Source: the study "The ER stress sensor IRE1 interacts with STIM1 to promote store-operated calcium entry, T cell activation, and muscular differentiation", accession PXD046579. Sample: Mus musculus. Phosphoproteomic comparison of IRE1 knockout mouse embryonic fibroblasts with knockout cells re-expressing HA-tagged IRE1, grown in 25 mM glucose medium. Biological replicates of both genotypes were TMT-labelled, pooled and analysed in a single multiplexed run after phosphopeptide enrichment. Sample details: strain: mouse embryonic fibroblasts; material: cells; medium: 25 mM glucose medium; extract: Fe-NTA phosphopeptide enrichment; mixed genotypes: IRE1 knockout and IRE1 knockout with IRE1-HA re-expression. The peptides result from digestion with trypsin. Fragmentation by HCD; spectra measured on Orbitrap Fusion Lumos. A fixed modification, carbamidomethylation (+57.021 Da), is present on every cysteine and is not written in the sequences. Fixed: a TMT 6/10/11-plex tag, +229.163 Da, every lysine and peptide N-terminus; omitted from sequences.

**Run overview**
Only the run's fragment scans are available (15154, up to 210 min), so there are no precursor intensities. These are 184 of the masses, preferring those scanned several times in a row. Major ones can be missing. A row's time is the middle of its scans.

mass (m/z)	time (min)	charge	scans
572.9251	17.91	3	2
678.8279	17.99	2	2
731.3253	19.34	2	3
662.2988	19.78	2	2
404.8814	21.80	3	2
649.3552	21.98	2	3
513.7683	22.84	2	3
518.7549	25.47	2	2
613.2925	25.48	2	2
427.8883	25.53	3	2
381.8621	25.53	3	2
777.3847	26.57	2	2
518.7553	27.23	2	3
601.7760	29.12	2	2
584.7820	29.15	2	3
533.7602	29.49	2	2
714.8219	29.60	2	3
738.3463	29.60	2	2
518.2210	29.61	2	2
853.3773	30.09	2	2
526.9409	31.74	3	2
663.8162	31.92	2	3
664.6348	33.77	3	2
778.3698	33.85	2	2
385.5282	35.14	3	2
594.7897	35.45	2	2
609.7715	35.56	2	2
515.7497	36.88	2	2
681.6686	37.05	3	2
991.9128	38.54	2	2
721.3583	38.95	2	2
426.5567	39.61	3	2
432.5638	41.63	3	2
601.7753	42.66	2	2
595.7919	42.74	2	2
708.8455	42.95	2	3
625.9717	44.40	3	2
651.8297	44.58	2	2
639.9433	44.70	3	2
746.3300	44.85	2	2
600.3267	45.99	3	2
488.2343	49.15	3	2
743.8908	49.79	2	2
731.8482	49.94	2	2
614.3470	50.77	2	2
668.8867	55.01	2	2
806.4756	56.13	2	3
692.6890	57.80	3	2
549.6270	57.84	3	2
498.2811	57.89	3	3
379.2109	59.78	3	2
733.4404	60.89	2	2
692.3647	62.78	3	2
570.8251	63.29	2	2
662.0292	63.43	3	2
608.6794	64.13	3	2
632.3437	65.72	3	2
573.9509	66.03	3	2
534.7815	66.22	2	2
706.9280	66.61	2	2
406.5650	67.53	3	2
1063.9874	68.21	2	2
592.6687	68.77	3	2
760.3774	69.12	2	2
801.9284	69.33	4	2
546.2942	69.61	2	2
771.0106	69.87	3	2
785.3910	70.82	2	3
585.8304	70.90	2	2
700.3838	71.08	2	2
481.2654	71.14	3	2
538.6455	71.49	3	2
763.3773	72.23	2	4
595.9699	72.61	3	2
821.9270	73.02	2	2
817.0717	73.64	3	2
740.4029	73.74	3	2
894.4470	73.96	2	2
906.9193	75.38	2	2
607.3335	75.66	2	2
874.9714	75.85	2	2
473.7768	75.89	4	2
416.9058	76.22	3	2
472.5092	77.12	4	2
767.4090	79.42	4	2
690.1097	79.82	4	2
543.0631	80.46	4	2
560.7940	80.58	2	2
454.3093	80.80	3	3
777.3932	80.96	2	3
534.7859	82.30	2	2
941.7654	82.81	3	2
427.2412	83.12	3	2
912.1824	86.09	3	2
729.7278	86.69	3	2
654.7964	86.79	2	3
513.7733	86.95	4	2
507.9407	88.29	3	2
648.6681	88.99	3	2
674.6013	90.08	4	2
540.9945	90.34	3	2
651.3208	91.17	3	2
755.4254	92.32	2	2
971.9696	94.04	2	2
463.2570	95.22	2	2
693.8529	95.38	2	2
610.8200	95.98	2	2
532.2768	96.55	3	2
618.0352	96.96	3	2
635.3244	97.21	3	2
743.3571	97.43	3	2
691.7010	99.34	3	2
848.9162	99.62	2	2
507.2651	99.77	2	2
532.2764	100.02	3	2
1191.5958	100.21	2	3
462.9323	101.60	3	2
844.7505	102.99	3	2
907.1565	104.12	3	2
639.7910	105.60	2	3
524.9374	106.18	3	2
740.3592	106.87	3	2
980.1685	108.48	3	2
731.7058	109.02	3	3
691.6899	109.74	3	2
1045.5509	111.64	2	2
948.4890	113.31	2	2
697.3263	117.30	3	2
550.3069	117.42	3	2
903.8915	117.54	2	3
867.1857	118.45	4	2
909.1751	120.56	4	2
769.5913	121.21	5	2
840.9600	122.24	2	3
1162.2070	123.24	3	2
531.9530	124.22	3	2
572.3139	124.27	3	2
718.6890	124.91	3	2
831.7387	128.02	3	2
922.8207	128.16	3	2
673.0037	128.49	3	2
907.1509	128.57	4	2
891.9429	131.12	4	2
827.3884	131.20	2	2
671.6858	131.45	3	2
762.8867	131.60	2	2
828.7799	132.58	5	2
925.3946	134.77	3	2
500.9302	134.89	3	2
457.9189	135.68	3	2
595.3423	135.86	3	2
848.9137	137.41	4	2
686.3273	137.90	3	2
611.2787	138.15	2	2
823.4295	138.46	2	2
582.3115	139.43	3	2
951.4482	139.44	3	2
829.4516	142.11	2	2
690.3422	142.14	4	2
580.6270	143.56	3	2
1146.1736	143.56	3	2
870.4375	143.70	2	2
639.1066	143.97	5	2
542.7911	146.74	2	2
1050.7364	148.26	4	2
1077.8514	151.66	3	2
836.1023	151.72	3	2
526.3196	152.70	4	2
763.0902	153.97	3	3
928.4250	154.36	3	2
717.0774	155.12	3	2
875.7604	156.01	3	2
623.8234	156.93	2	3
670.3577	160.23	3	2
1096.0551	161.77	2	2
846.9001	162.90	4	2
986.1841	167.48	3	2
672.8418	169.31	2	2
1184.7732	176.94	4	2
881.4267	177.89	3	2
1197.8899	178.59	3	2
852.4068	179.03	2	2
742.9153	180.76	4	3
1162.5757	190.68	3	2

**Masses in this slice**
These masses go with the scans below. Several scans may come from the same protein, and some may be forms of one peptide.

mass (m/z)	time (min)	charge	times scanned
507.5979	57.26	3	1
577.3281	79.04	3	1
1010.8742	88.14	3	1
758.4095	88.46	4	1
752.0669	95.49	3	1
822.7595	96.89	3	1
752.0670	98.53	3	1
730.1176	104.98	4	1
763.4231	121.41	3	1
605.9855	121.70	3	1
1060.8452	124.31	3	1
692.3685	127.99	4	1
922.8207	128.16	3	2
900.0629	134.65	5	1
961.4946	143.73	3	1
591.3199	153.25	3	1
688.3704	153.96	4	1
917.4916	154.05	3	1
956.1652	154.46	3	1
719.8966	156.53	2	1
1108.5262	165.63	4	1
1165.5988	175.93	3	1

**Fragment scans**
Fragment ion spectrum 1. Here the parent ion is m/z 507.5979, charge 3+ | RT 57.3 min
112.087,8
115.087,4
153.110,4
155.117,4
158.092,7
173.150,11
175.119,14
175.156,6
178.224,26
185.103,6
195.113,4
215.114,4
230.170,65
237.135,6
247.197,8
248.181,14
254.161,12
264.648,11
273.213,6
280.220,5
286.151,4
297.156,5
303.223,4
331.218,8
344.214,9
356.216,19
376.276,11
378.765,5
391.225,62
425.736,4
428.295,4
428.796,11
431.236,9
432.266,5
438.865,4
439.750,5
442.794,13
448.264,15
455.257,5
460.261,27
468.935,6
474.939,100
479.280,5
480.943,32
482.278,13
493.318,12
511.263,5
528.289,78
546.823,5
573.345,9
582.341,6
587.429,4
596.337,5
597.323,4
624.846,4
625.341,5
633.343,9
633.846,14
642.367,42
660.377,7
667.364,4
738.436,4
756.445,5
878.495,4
Top hit: TELS(+79.97)PRPGAAGR
Reliability: high
Matched peaks: {"imm. R-NH3": 112.087, "y1-NH3": 158.092, "y1": 175.119, "y2-NH3": 215.114, "tag ion": 230.170, "int(PR)": 254.161, "y6++": 264.648, "y3-NH3": 286.151, "int(PGAA)": 297.156, "a1": 303.223, "b1": 331.218, "y8++": 391.225, "y9-H3PO4++": 425.736, "y5": 431.236, "a2": 432.266, "b6-H3PO4++": 448.264, "b2": 460.261, "precursor-H3PO4+++": 474.939, "y10-H3PO4++": 482.278, "y6-NH3": 511.263, "y6": 528.289, "b3": 573.345, "b10-H3PO4++": 596.337, "b11-H3PO4++": 624.846, "b4-H3PO4": 642.367, "y7-NH3": 667.364}

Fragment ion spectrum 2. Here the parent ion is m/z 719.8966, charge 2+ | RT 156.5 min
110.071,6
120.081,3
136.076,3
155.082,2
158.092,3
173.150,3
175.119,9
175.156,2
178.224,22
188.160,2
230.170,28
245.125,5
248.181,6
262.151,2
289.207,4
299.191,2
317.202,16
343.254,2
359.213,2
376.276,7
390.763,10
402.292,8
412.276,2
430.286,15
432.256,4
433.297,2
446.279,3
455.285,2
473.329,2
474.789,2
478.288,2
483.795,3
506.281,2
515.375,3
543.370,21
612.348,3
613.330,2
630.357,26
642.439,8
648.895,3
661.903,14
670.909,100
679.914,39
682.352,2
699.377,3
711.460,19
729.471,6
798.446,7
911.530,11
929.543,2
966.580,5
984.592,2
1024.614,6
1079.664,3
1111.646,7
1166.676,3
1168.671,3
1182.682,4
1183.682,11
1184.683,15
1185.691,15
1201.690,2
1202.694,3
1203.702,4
Top hit: SILVS(+79.97)PTGLSR
Reliability: high
Matched peaks: {"y1-NH3": 158.092, "y1": 175.119, "tag ion": 230.170, "y2-NH3": 245.125, "y2": 262.151, "a1": 289.207, "b1": 317.202, "a2": 402.292, "b2-H2O": 412.276, "b2": 430.286, "y4": 432.256, "a3": 515.375, "b3": 543.370, "y6-H2O": 612.348, "y6-NH3": 613.330, "y6": 630.357, "b4": 642.439, "precursor-H3PO4++": 670.909, "y7-H3PO4": 699.377, "b5-H3PO4": 711.460, "y8-H3PO4": 798.446, "y9-H3PO4": 911.530, "b8-H3PO4": 966.580, "y10-H3PO4": 1024.614, "b9-H3PO4": 1079.664}

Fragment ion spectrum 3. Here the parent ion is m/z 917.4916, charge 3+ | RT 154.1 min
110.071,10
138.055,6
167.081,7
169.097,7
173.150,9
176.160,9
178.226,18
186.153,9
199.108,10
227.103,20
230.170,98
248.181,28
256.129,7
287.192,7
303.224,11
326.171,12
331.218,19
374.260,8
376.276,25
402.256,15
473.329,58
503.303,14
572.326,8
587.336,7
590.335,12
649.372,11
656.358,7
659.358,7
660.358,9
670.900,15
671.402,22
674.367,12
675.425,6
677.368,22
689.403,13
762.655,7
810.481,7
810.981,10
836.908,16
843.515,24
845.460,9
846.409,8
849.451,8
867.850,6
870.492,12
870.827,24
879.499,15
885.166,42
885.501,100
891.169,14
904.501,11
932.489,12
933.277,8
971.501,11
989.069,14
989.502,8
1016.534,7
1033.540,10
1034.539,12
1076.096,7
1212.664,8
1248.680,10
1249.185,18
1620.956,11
Top hit: TATSSPASTPLS(+79.97)PMRLPATTPK
Reliability: high
Matched peaks: {"tag ion": 230.170, "int(SPA)": 256.129, "a1": 303.224, "b1": 331.218, "a2": 374.260, "y1": 376.276, "b2": 402.256, "y2": 473.329, "b3": 503.303, "b4-H2O": 572.326, "b4": 590.335, "a5": 649.372, "b5-H2O": 659.358, "y10++": 670.900, "y10++ 13C": 671.402, "y4": 675.425, "b5": 677.368, "y13-H3PO4++": 810.481, "y13-H3PO4++ 13C": 810.981, "y6": 843.515, "b7": 845.460, "b8": 932.489, "b9": 1033.540, "b9 13C": 1034.539}

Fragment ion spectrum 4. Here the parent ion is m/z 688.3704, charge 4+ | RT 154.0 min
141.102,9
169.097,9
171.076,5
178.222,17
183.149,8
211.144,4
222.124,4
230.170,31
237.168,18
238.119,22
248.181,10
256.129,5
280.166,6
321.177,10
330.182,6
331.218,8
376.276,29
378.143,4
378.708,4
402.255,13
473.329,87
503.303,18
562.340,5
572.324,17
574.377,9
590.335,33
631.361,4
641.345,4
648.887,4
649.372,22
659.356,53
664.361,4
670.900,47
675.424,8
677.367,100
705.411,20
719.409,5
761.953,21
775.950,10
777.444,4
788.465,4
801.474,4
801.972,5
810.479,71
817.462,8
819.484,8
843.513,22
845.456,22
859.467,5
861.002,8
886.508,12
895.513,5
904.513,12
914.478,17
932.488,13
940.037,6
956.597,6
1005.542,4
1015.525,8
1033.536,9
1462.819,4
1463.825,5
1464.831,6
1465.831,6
The same neutral mass as scan 3, at another charge and at about the same time. The peaks in common include that scan's b7, b8, b9, y1, y2, y4, y6 and y10++.
Top hit: TATSSPASTPLS(+79.97)PMRLPATTPK
Reliability: high
Matched peaks: {"int(PA-CO)": 141.102, "int(PA)": 169.097, "int(PL-CO)": 183.149, "int(PL)": 211.144, "tag ion": 230.170, "y2++": 237.168, "int(SPA-H2O)": 238.119, "int(SPA)": 256.129, "b1": 331.218, "y1": 376.276, "int(PLS(+79.97))": 378.143, "b2": 402.255, "y2": 473.329, "b3": 503.303, "a4": 562.340, "b4-H2O": 572.324, "y3": 574.377, "b4": 590.335, "a5": 649.372, "b5-H2O": 659.356, "y10++": 670.900, "y4": 675.424, "b5": 677.367, "y11-H3PO4++": 705.411, "y12-H3PO4++": 761.953, "y13-H3PO4++": 810.479, "a7": 817.462, "y6": 843.513, "b7": 845.456, "y13++": 859.467, "y14-H3PO4++": 861.002, "y15-H3PO4++": 904.513, "b8-H2O": 914.478, "b8": 932.488, "y16-H3PO4++": 940.037, "y7": 956.597, "a9": 1005.542, "b9-H2O": 1015.525, "b9": 1033.536}

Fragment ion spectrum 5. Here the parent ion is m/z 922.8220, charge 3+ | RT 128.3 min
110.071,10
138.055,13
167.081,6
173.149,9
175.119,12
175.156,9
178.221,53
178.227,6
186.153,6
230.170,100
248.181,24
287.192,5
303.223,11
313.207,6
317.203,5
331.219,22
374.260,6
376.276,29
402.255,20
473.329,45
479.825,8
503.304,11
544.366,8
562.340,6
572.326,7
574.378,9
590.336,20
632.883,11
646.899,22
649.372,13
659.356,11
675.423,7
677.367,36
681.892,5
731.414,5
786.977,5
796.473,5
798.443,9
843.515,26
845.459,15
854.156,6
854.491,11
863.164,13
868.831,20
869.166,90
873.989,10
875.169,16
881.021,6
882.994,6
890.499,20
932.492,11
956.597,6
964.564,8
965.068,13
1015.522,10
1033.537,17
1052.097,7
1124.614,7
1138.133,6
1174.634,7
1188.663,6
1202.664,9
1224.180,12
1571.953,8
Compared with scan 3, this peptide measures about 15.99 Da heavier. Shared peaks include that scan's b5, b7, b8, b9, y1, y2, y4 and y6.
Top hit: TATSSPASTPLS(+79.97)PM(+15.99)RLPATTPK
Reliability: fairly high
Matched peaks: {"tag ion": 230.170, "a1": 303.223, "b1": 331.219, "a2": 374.260, "y1": 376.276, "b2": 402.255, "y2": 473.329, "b3": 503.304, "a4": 562.340, "b4-H2O": 572.326, "y3": 574.378, "b4": 590.336, "a5": 649.372, "b5-H2O": 659.356, "y4": 675.423, "b5": 677.367, "y6": 843.515, "b7": 845.459, "b8": 932.492, "y7": 956.597, "b9-H2O": 1015.522, "b9": 1033.537}

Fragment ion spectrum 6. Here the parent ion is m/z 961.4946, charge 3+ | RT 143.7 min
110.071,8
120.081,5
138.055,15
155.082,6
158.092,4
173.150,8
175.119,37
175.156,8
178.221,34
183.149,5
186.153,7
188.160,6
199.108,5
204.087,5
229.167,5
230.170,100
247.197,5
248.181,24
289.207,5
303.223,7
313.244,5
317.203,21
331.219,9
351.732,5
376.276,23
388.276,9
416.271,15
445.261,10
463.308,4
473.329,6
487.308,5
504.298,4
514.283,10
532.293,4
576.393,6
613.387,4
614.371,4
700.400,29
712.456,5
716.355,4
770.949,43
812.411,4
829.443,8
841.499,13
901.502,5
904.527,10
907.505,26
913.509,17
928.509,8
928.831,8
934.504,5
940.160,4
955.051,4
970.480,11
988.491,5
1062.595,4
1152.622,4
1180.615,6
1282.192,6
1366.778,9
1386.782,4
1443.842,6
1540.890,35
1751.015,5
Top hit: TNSM(+15.99)GS(+79.97)ATGPLPGTKVEPTLVDR
Reliability: low
Could also be: TNS(+79.97)M(+15.99)GSATGPLPGTKVEPTLVDR - low
These differ only in where the modification sits.
Matched peaks, taking the likeliest candidate: {"y1-NH3": 158.092, "y1": 175.119, "tag ion": 230.170, "a1": 303.223, "b1": 331.219, "b2": 445.261, "a3": 504.298, "b3-H2O": 514.283, "b3": 532.293, "int(PGTK)": 613.387, "y6": 700.400, "int(PGTKV)": 712.456, "y12++": 770.949, "y7-NH3": 812.411, "y7": 829.443, "int(PGTKVE)": 841.499, "y15++": 904.527, "y8": 928.509, "precursor-H3PO4+++": 928.831, "precursor-CH4SO+++": 940.160, "y16++": 955.051, "y11": 1443.842, "y12": 1540.890, "y14": 1751.015}

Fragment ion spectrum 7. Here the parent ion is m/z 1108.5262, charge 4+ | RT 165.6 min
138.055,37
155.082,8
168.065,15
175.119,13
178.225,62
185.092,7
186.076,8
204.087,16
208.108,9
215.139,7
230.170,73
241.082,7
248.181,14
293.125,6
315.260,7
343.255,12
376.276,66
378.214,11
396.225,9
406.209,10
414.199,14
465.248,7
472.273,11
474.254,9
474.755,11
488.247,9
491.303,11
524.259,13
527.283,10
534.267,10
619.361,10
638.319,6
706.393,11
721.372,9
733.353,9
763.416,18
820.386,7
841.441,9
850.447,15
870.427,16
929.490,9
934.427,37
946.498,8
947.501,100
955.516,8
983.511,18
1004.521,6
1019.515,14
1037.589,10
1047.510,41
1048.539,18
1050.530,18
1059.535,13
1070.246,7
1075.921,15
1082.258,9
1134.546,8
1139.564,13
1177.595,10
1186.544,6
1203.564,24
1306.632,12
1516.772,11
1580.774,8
Top hit: NQM(+15.99)GGSNISS(+79.97)PGLQPSTQLSNLGSTETLEETPSGSQDK
Reliability: medium
Could also be: NQM(+15.99)GGSNISSPGLQPS(+79.97)TQLSNLGSTETLEETPSGSQDK - very low; NQM(+15.99)GGSNISSPGLQPSTQLS(+79.97)NLGSTETLEETPSGSQDK - very low
These differ only in where the modification sits.
Matched peaks, taking the likeliest candidate: {"int(PG)": 155.082, "int(PS)": 185.092, "int(TL)": 215.139, "tag ion": 230.170, "y1": 376.276, "int(PGLQ)": 396.225, "int(QPST)": 414.199, "y7-H2O++": 465.248, "b2": 472.273, "y7++": 474.254, "y2": 491.303, "int(PSTQL)": 527.283, "y3": 619.361, "y4": 706.393, "b5": 733.353, "y5": 763.416, "b6": 820.386, "y6": 850.447, "b7-CH4SO": 870.427, "y7-H2O": 929.490, "b7": 934.427, "y7": 947.501, "b8-CH4SO": 983.511, "a8": 1019.515, "b8": 1047.510, "y8": 1048.539, "b9": 1134.546, "y9": 1177.595, "b10-H3PO4": 1203.564, "y10": 1306.632}

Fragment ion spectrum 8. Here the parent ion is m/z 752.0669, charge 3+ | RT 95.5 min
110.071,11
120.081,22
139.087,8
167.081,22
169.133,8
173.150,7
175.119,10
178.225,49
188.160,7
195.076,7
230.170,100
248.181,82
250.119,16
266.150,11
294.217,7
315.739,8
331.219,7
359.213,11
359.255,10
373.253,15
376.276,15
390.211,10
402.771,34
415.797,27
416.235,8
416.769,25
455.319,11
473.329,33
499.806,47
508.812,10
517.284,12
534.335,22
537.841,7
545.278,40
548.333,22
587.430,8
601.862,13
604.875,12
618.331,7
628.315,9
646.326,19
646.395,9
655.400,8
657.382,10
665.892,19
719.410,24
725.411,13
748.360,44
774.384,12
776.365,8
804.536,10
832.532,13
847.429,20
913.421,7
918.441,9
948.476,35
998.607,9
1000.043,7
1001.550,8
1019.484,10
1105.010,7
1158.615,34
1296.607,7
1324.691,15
Top hit: KASSPS(+79.97)PLTVGTAESQR
Reliability: high
Matched peaks: {"y1": 175.119, "tag ion": 230.170, "b1++": 294.217, "b3++": 373.253, "y3": 390.211, "b4++": 416.769, "b6-H3PO4++": 499.806, "b7-H3PO4++": 548.333, "b1": 587.430, "b8-H3PO4++": 604.875, "b9-H3PO4++": 655.400, "precursor-H3PO4+++": 719.410, "y7": 748.360, "a4": 804.536, "b4": 832.532, "y8": 847.429, "y9": 948.476, "b6-H3PO4": 998.607, "y11": 1158.615, "y13-H3PO4": 1324.691}

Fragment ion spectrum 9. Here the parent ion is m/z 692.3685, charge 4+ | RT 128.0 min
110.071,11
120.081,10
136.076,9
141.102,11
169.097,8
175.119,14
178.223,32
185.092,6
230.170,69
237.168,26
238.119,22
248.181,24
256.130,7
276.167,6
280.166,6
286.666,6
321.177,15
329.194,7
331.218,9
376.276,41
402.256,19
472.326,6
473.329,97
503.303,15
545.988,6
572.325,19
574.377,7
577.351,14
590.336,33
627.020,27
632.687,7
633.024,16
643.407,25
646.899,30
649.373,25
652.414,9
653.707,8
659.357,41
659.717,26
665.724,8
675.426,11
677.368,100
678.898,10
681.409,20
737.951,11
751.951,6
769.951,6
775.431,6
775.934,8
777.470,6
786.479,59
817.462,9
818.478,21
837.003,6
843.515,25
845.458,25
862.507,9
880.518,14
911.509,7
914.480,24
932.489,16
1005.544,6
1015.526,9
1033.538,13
The same neutral mass as scan 5, in a different charge state and at about the same time. Recurring here: that scan's b7, b8, b9, y1, y2, y3, y4 and y6.
Top hit: TATSSPASTPLS(+79.97)PM(+15.99)RLPATTPK
Reliability: high
Matched peaks: {"int(PA-CO)": 141.102, "int(PA)": 169.097, "int(SP)": 185.092, "tag ion": 230.170, "y2++": 237.168, "int(SPA-H2O)": 238.119, "int(SPA)": 256.130, "b1": 331.218, "y1": 376.276, "b2": 402.256, "y2": 473.329, "b3": 503.303, "b4-H2O": 572.325, "y3": 574.377, "b4": 590.336, "y10-CH4SO++": 646.899, "a5": 649.373, "b5-H2O": 659.357, "y4": 675.426, "b5": 677.368, "y10++": 678.898, "y12-H3PO4++": 769.951, "a7": 817.462, "y13-H3PO4++": 818.478, "y6": 843.515, "b7": 845.458, "b8-H2O": 914.480, "b8": 932.489, "a9": 1005.544, "b9-H2O": 1015.526, "b9": 1033.538}

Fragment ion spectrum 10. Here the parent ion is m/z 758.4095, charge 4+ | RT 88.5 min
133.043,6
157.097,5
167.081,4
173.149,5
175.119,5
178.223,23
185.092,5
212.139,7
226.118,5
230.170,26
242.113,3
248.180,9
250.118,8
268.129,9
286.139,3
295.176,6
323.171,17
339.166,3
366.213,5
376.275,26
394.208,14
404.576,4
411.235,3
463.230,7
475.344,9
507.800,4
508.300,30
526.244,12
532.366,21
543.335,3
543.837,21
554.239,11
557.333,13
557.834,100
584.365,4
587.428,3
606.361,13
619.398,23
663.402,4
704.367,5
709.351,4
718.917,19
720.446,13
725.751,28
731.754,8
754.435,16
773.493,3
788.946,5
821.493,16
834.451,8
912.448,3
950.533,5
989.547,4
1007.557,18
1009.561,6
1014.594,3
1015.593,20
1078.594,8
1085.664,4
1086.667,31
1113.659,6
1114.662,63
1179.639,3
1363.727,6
Top hit: KGEQGGVPPQACPSTAGETTSGVK
Reliability: high
Matched peaks: {"imm. C(cam)": 133.043, "int(GV)": 157.097, "int(PS-H2O)": 167.081, "int(PS)": 185.092, "int(PQ)": 226.118, "tag ion": 230.170, "int(PST-H2O)": 268.129, "int(PST)": 286.139, "int(PPQ)": 323.171, "y1": 376.275, "int(PPQA)": 394.208, "y2": 475.344, "b6++": 508.300, "y3": 532.366, "int(PPQAC)": 554.239, "b7++": 557.834, "b1": 587.428, "b8++": 606.361, "y4": 619.398, "b10++": 718.917, "y5": 720.446, "b11++": 754.435, "b3": 773.493, "y6": 821.493, "b12++": 834.451, "y7": 950.533, "y8-H2O": 989.547, "y8": 1007.557, "b6": 1015.593, "y9": 1078.594, "a7": 1086.667, "b7": 1114.662, "y10": 1179.639, "y12": 1363.727}

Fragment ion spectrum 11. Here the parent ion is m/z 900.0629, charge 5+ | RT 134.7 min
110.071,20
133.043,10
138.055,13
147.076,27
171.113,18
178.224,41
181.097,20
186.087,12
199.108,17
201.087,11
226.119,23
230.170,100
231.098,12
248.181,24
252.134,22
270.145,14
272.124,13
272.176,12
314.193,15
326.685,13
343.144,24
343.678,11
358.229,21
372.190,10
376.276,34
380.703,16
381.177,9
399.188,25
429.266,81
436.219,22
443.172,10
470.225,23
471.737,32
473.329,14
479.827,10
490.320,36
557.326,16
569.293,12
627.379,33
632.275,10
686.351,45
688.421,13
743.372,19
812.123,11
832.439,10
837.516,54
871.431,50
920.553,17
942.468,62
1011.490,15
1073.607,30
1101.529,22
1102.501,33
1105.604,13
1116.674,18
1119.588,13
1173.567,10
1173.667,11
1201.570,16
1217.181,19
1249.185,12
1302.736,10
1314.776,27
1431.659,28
Top hit: QAPCGQACVTEPTAEAVSSIGENSSKPTPVM(+15.99)PIHNK
Reliability: fairly high
Matched peaks: {"imm. H": 110.071, "imm. C(cam)": 133.043, "tag ion": 230.170, "int(PTA-H2O)": 252.134, "int(PTA)": 270.145, "int(AEA)": 272.124, "y3++": 314.193, "b1": 358.229, "y1": 376.276, "int(EPTA)": 399.188, "b2": 429.266, "int(PCGQ)": 443.172, "int(PTAEA)": 470.225, "y2": 490.320, "int(PTAEAV)": 569.293, "y3": 627.379, "b4": 686.351, "b5": 743.372, "y5": 837.516, "b6": 871.431, "y6-CH4SO": 920.553, "b7": 942.468, "y16-CH4SO++": 1073.607, "b8": 1102.501, "y16++": 1105.604, "y8-CH4SO": 1116.674, "a9": 1173.567, "b9": 1201.570, "y19-CH4SO++": 1217.181, "y19++": 1249.185, "y10-CH4SO": 1314.776, "b11": 1431.659}

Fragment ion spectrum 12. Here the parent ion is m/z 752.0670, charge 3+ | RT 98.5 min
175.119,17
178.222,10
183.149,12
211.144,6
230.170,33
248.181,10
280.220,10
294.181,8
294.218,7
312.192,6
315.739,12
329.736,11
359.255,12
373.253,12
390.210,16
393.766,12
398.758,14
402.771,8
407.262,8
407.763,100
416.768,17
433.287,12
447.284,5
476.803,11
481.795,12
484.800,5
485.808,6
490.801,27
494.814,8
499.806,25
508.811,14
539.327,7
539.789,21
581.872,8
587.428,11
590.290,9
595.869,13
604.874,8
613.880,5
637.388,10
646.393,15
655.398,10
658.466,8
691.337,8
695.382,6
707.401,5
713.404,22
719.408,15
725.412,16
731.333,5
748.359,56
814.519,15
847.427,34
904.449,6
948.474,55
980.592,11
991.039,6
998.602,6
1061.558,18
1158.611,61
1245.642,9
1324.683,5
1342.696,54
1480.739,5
The same precursor as scan 8, but 3 min later. A modification may sit on another residue here, which would move the fragments between the two sites. The peaks in common include scan 8's b1++, b3++, y1, y3, y7, y8, y9 and y11.
Top hit: KASS(+79.97)PSPLTVGTAESQR
Reliability: high
Matched peaks: {"y1": 175.119, "int(PL-CO)": 183.149, "int(PL)": 211.144, "tag ion": 230.170, "int(PLT-H2O)": 294.181, "b1++": 294.218, "int(PLT)": 312.192, "b2++": 329.736, "b3++": 373.253, "y3": 390.210, "b4-H3PO4++": 407.763, "b6-H3PO4++": 499.806, "b6-H2O++": 539.789, "b1": 587.428, "y5": 590.290, "b8-H3PO4++": 604.874, "b9-H3PO4++": 655.398, "b2": 658.466, "y6": 691.337, "b9-H2O++": 695.382, "precursor-H3PO4+++": 719.408, "y7-NH3": 731.333, "y7": 748.359, "b4-H3PO4": 814.519, "y8": 847.427, "y9": 948.474, "b6-H3PO4": 998.602, "y10": 1061.558, "y11": 1158.611, "y12": 1245.642, "y13-H2O": 1324.683, "y13": 1342.696}

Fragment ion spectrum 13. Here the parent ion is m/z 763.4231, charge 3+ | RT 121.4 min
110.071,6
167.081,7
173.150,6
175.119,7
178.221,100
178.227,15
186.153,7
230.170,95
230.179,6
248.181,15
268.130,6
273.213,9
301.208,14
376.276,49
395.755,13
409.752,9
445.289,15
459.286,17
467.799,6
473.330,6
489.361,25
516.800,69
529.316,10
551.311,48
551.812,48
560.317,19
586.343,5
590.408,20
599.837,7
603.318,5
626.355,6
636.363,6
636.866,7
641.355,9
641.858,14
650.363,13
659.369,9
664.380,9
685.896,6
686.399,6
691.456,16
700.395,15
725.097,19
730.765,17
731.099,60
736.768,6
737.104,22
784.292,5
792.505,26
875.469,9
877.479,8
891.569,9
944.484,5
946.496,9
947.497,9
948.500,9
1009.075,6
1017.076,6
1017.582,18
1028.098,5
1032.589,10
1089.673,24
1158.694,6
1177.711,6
Top hit: ACKVDS(+79.97)PTVTTTLK
Reliability: high
Matched peaks: {"tag ion": 230.170, "a1": 273.213, "b1": 301.208, "y1": 376.276, "b3++": 409.752, "b4++": 459.286, "y2": 489.361, "b5++": 516.800, "b6-H3PO4++": 551.311, "b6-H3PO4++ 13C": 551.812, "y3": 590.408, "b7-H3PO4++": 599.837, "b8-H3PO4++": 650.363, "y4": 691.456, "precursor-H3PO4+++": 730.765, "y5": 792.505, "y6": 891.569, "b5": 1032.589, "y8": 1089.673, "y9-H3PO4": 1158.694}

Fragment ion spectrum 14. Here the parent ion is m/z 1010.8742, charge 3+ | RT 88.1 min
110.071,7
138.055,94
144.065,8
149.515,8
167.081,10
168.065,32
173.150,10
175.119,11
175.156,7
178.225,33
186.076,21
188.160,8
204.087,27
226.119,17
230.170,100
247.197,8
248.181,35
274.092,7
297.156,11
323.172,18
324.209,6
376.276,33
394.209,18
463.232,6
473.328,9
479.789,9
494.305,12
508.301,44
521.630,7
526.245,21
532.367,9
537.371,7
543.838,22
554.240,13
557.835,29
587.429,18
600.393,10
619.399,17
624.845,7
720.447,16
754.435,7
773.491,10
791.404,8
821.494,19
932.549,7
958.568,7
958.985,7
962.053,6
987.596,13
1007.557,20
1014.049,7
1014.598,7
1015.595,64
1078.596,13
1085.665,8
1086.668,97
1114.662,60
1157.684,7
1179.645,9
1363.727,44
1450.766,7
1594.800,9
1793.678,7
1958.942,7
The same neutral mass as scan 10, in a different charge state and at about the same time. Recurring here: that scan's y3, y4, y5, y6, y8, y9, y10 and y12.
Top hit: KGEQGGVPPQACPSTAGETTSGVK
Reliability: high
Matched peaks: {"tag ion": 230.170, "int(PQA)": 297.156, "int(PPQ)": 323.172, "y1": 376.276, "int(PPQA)": 394.209, "b5++": 479.789, "b6++": 508.301, "y3": 532.367, "int(PPQAC)": 554.240, "b7++": 557.835, "b1": 587.429, "y4": 619.399, "y5": 720.447, "b11++": 754.435, "b3": 773.491, "y6": 821.494, "b5": 958.568, "y17++": 958.985, "a6": 987.596, "y8": 1007.557, "b6": 1015.595, "y9": 1078.596, "a7": 1086.668, "b7": 1114.662, "y10": 1179.645, "y12": 1363.727, "y14": 1594.800}

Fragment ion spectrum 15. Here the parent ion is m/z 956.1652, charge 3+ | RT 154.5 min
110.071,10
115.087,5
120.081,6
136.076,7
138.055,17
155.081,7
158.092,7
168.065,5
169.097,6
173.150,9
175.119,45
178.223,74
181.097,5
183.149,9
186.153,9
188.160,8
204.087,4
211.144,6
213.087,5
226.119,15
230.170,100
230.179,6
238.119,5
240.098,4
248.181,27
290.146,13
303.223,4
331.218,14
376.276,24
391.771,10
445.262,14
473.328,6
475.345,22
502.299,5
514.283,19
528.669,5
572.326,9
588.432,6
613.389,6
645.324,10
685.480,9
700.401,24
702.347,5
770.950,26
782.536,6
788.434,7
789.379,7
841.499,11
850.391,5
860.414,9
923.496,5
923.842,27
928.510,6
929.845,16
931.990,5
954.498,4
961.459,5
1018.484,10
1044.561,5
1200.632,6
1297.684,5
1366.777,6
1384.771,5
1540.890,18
Top hit: TNS(+79.97)MGSATGPLPGTKVEPTLVDR
Reliability: fairly high
Could also be: TNSMGS(+79.97)ATGPLPGTKVEPTLVDR - very low
These differ only in where the modification sits.
Matched peaks, taking the likeliest candidate: {"y1-NH3": 158.092, "y1": 175.119, "tag ion": 230.170, "y2": 290.146, "a1": 303.223, "b1": 331.218, "b2": 445.262, "y4": 502.299, "b3-H3PO4": 514.283, "int(PGTK)": 613.389, "b4-H3PO4": 645.324, "y6": 700.401, "b5-H3PO4": 702.347, "y12++": 770.950, "b6-H3PO4": 789.379, "int(PGTKVE)": 841.499, "b7-H3PO4": 860.414, "y8": 928.510, "b8-H3PO4": 961.459, "b9-H3PO4": 1018.484, "y12": 1540.890}

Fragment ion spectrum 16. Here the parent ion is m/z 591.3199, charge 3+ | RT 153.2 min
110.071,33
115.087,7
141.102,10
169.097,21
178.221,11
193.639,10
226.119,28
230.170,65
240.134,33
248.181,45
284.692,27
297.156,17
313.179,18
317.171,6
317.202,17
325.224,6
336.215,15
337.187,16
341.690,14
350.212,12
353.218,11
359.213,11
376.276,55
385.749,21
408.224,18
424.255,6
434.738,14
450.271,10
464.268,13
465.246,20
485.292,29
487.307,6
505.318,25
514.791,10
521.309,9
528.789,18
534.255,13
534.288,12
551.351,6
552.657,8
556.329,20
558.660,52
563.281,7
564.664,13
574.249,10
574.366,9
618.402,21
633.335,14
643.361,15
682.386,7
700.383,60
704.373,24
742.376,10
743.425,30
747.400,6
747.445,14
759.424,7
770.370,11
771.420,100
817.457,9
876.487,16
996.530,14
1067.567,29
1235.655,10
Top hit: RIS(+79.97)MVEELEK
Reliability: high
Matched peaks: {"b1++": 193.639, "tag ion": 230.170, "b3-H3PO4++": 284.692, "b4-H3PO4++": 350.212, "y1": 376.276, "b6-H3PO4++": 464.268, "y2-H2O": 487.307, "y2": 505.318, "b7-H3PO4++": 528.789, "precursor-H3PO4+++": 558.660, "y3": 618.402, "y4": 747.445, "y5": 876.487}

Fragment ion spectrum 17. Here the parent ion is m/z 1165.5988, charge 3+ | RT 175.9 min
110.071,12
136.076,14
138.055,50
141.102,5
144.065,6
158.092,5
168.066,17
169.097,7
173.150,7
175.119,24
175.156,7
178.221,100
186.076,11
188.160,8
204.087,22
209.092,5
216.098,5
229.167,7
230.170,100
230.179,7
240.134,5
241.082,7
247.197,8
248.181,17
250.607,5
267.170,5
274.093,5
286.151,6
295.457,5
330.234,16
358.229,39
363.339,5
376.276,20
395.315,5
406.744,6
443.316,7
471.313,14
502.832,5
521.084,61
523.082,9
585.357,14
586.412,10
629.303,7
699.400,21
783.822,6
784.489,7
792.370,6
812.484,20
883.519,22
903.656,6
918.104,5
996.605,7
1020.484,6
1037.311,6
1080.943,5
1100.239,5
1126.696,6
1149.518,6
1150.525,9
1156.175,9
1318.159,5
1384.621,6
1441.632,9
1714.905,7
Top hit: QLNNLALLCQNQGKYEEVEYYYQR
Reliability: high
Matched peaks: {"imm. Y": 136.076, "y1-NH3": 158.092, "y1": 175.119, "tag ion": 230.170, "y2-NH3": 286.151, "a1": 330.234, "b1": 358.229, "a2": 443.316, "b2": 471.313, "b3": 585.357, "y4": 629.303, "b4": 699.400, "a5": 784.489, "y5": 792.370, "b5": 812.484, "b6": 883.519, "b7": 996.605, "y7": 1020.484, "y8": 1149.518, "y10": 1441.632}

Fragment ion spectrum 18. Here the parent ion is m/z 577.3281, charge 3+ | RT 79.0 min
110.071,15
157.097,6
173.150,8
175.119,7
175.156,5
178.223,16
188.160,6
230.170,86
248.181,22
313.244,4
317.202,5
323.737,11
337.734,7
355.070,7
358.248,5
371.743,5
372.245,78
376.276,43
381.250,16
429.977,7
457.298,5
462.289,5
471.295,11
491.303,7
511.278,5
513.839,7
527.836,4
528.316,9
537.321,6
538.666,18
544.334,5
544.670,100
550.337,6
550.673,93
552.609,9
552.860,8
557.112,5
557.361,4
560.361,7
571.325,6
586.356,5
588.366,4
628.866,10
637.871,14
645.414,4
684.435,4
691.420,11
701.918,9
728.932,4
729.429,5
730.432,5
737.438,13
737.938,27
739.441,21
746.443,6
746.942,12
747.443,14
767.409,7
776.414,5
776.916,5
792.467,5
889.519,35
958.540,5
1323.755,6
Top hit: SKS(+79.97)PTISDK
Reliability: high
Matched peaks: {"tag ion": 230.170, "b1": 317.202, "b2++": 337.734, "b3-H3PO4++": 372.245, "y1": 376.276, "b5-H3PO4++": 471.295, "y2": 491.303, "b5-H2O++": 511.278, "b6-H3PO4++": 527.836, "precursor-H3PO4+++": 544.670, "precursor-H2O+++": 571.325, "b8-H3PO4++": 628.866, "y4": 691.420, "y5": 792.467, "y6": 889.519, "y7-H3PO4": 958.540}

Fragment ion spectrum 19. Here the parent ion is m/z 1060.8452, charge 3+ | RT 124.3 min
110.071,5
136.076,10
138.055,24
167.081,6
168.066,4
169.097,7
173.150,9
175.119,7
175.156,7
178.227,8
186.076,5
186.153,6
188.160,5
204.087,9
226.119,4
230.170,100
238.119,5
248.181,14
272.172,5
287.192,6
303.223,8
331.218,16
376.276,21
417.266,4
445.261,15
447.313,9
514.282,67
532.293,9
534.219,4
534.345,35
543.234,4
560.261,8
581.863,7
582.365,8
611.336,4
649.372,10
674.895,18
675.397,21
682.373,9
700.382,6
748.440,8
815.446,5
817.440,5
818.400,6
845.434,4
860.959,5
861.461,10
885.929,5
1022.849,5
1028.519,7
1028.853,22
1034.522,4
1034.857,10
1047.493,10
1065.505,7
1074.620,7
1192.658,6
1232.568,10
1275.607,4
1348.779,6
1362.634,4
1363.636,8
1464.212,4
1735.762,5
Top hit: TNSPAYSDIS(+79.97)DAGEDGEGKVDSAK
Reliability: medium
Could also be: TNSPAYS(+79.97)DISDAGEDGEGKVDSAK - very low; TNS(+79.97)PAYSDISDAGEDGEGKVDSAK - very low
These differ only in where the modification sits.
Matched peaks, taking the likeliest candidate: {"imm. Y": 136.076, "int(PA)": 169.097, "tag ion": 230.170, "a1": 303.223, "b1": 331.218, "y1": 376.276, "a2": 417.266, "b2": 445.261, "y2": 447.313, "b3-H2O": 514.282, "b3": 532.293, "int(PAYSD)": 534.219, "y3": 534.345, "y7++": 581.863, "y7++ 13C": 582.365, "b4-H2O": 611.336, "y4": 649.372, "y9++": 674.895, "y9++ 13C": 675.397, "b5-H2O": 682.373, "b5": 700.382, "y5": 748.440, "b6-H2O": 845.434, "y13++": 860.959, "y13++ 13C": 861.461, "b8-H2O": 1047.493, "b8": 1065.505, "y19-NH3++": 1232.568, "y9": 1348.779, "b11-H3PO4": 1362.634}

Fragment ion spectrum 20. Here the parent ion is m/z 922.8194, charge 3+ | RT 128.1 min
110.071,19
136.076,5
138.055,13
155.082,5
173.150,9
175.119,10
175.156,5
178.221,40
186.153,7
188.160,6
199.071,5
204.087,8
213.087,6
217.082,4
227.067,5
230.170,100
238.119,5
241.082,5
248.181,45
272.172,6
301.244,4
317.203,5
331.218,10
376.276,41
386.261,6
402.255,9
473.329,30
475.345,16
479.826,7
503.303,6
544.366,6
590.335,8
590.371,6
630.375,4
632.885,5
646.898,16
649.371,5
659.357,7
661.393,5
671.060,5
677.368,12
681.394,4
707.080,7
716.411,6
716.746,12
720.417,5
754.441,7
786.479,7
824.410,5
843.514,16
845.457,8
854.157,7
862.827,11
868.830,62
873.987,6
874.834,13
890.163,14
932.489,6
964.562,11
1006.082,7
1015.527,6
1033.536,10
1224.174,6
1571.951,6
Same precursor as scan 5 and at about the same time. Shared peaks include that scan's b4, b5, b7, b8, b9, y1, y2 and y6.
Top hit: TATSSPASTPLS(+79.97)PM(+15.99)RLPATTPK
Reliability: fairly high
Could also be: TATSSPAST(+79.97)PLSPM(+15.99)RLPATTPK - very low
These differ only in where the modification sits.
Matched peaks, taking the likeliest candidate: {"tag ion": 230.170, "b1": 331.218, "y1": 376.276, "b2": 402.255, "y2": 473.329, "b3": 503.303, "b4": 590.335, "y9++": 630.375, "a5": 649.371, "b5-H2O": 659.357, "b5": 677.368, "y6": 843.514, "b7": 845.457, "precursor-H3PO4+++": 890.163, "b8": 932.489, "b9-H2O": 1015.527, "b9": 1033.536}

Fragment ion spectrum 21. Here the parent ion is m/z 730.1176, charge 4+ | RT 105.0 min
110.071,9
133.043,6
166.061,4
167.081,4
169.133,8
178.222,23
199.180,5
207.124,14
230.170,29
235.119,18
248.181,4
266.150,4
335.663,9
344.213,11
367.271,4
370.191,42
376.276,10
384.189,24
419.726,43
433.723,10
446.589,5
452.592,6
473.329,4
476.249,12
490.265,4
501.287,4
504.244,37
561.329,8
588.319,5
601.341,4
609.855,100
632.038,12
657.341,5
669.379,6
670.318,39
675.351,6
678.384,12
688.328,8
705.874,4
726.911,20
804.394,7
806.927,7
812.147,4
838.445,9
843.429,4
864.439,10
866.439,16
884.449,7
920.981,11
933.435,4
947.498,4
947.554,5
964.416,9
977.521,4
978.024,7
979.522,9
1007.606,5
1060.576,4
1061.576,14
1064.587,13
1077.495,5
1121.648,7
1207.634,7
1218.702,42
Top hit: NCPS(+79.97)PVLIDCPHPNCNKK
Reliability: high
Matched peaks: {"imm. H": 110.071, "imm. C(cam)": 133.043, "int(PH-CO)": 207.124, "tag ion": 230.170, "int(PH)": 235.119, "b1": 344.213, "y2++": 367.271, "y1": 376.276, "y7+++": 452.592, "a2": 476.249, "b2": 504.244, "y5++": 561.329, "y6-NH3++": 601.341, "y6++": 609.855, "b4-H3PO4": 670.318, "y7++": 678.384, "y8++": 726.911, "y9++": 806.927, "int(PNCNK)": 843.429, "y10++": 864.439, "b6-H3PO4": 866.439, "y11++": 920.981, "b6": 964.416, "y12++": 977.521, "y12++ 13C": 978.024, "b7-H3PO4": 979.522, "y4": 1007.606, "b7": 1077.495, "y5": 1121.648, "y6": 1218.702}

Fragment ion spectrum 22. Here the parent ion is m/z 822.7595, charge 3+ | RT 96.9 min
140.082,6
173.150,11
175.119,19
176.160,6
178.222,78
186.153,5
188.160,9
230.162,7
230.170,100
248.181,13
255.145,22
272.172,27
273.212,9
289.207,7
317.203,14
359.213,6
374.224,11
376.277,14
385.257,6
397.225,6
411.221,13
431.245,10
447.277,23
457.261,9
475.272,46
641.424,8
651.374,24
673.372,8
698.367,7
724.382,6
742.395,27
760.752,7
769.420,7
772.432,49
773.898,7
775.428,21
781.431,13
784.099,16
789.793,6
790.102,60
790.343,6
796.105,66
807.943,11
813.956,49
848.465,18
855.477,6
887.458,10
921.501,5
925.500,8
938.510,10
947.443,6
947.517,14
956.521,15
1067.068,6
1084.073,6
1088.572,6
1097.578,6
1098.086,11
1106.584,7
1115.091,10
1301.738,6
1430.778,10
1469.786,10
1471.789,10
Top hit: SGTPTS(+79.97)PVEGKDGQTTLPR
Reliability: high
Matched peaks: {"y1": 175.119, "tag ion": 230.170, "y2-NH3": 255.145, "y2": 272.172, "a1": 289.207, "b1": 317.203, "b2": 374.224, "y3": 385.257, "a3": 447.277, "b3-H2O": 457.261, "b3": 475.272, "y10++": 651.374, "b5": 673.372, "b6-H3PO4": 742.395, "y7": 772.432, "precursor-H3PO4+++": 790.102, "y13++": 813.956, "y14-H3PO4++": 848.465, "int(PVEGKD)": 855.477, "y8": 887.458, "b8-H3PO4": 938.510, "y16-H3PO4++": 947.517, "y10": 1301.738, "y11": 1430.778}

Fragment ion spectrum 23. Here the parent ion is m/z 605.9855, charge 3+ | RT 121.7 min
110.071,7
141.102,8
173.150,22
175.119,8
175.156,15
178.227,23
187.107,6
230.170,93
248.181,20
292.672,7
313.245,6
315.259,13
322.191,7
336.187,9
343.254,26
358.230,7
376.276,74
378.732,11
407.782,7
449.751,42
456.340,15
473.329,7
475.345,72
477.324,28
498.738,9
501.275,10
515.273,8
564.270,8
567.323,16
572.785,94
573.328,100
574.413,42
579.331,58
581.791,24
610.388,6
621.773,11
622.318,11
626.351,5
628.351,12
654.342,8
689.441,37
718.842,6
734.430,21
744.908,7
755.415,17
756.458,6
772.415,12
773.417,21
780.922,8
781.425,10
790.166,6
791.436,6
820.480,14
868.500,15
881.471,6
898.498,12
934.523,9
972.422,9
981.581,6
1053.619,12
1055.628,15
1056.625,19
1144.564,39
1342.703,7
Top hit: S(+79.97)RESLNMDVVK
Reliability: fairly high
Could also be: SRES(+79.97)LNMDVVK - very low
These differ only in where the modification sits.
Matched peaks, taking the likeliest candidate: {"tag ion": 230.170, "b3-H3PO4++": 292.672, "b4-H3PO4++": 336.187, "y1": 376.276, "b6-H3PO4++": 449.751, "y2": 475.345, "b6++": 498.738, "b7-H3PO4++": 515.273, "b8-H3PO4++": 572.785, "precursor-H3PO4+++": 573.328, "y3": 574.413, "b8++": 621.773, "b9-H3PO4++": 622.318, "y4": 689.441, "y5": 820.480, "b6-H3PO4": 898.498, "y6": 934.523, "b8-H3PO4": 1144.564, "b10-H3PO4": 1342.703}

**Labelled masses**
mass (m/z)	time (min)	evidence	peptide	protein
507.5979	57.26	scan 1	TELS(+79.97)PRPGAAGR	Eif2b4
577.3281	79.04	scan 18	SKS(+79.97)PTISDK	Znf609
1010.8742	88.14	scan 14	KGEQGGVPPQACPSTAGETTSGVK	Eif2b4
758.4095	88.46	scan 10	KGEQGGVPPQACPSTAGETTSGVK	Eif2b4
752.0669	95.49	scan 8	KASSPS(+79.97)PLTVGTAESQR	Dcp1a
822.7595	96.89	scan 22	SGTPTS(+79.97)PVEGKDGQTTLPR	Rrp1b
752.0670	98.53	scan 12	KASS(+79.97)PSPLTVGTAESQR	Dcp1a
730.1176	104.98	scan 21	NCPS(+79.97)PVLIDCPHPNCNKK	Znf609
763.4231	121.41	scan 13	ACKVDS(+79.97)PTVTTTLK	Klc1
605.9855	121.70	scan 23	S(+79.97)RESLNMDVVK (site uncertain)	Klc1
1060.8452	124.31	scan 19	TNSPAYSDIS(+79.97)DAGEDGEGKVDSAK (site uncertain)	Znf609
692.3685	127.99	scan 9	TATSSPASTPLS(+79.97)PM(+15.99)RLPATTPK	Rrp1b
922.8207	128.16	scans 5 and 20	TATSSPASTPLS(+79.97)PM(+15.99)RLPATTPK	Rrp1b
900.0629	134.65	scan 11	QAPCGQACVTEPTAEAVSSIGENSSKPTPVM(+15.99)PIHNK	Rrp1b
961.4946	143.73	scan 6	TNSM(+15.99)GS(+79.97)ATGPLPGTKVEPTLVDR (site uncertain)	Znf609
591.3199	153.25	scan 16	RIS(+79.97)MVEELEK	Kars1
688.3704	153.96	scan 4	TATSSPASTPLS(+79.97)PMRLPATTPK	Rrp1b
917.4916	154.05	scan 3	TATSSPASTPLS(+79.97)PMRLPATTPK	Rrp1b
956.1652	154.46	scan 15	TNS(+79.97)MGSATGPLPGTKVEPTLVDR (site uncertain)	Znf609
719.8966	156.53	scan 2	SILVS(+79.97)PTGLSR	Rrp1b
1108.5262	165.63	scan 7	NQM(+15.99)GGSNISS(+79.97)PGLQPSTQLSNLGSTETLEETPSGSQDK (uncertain)	Dcp1a, if the peptide is right
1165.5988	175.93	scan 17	QLNNLALLCQNQGKYEEVEYYYQR	Klc1

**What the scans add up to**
- Scans 1, 10 and 14: 2 peptides of Translation initiation factor eIF2B subunit delta (Eif2b4, Q61749). These scans cover residues 18-29 and 119-142 of its 524 residues.
- Scans 2, 3, 4, 5, 9, 11, 20 and 22: 4 peptides of Ribosomal RNA processing protein 1 homolog B (Rrp1b, Q91YK2). These scans cover residues 415-450, 523-541, 668-678 and 694-715 of its 724 residues.
- Scans 6, 15, 18, 19 and 21: 4 peptides of Zinc finger protein 609 (Znf609, Q8BZ47). These scans cover residues 465-505, 839-862 and 1313-1321 of its 1413 residues.
- Scans 13, 17 and 23: 3 peptides of Kinesin light chain 1 (Klc1, O88447). These scans cover residues 339-362, 454-467 and 520-530 of its 541 residues.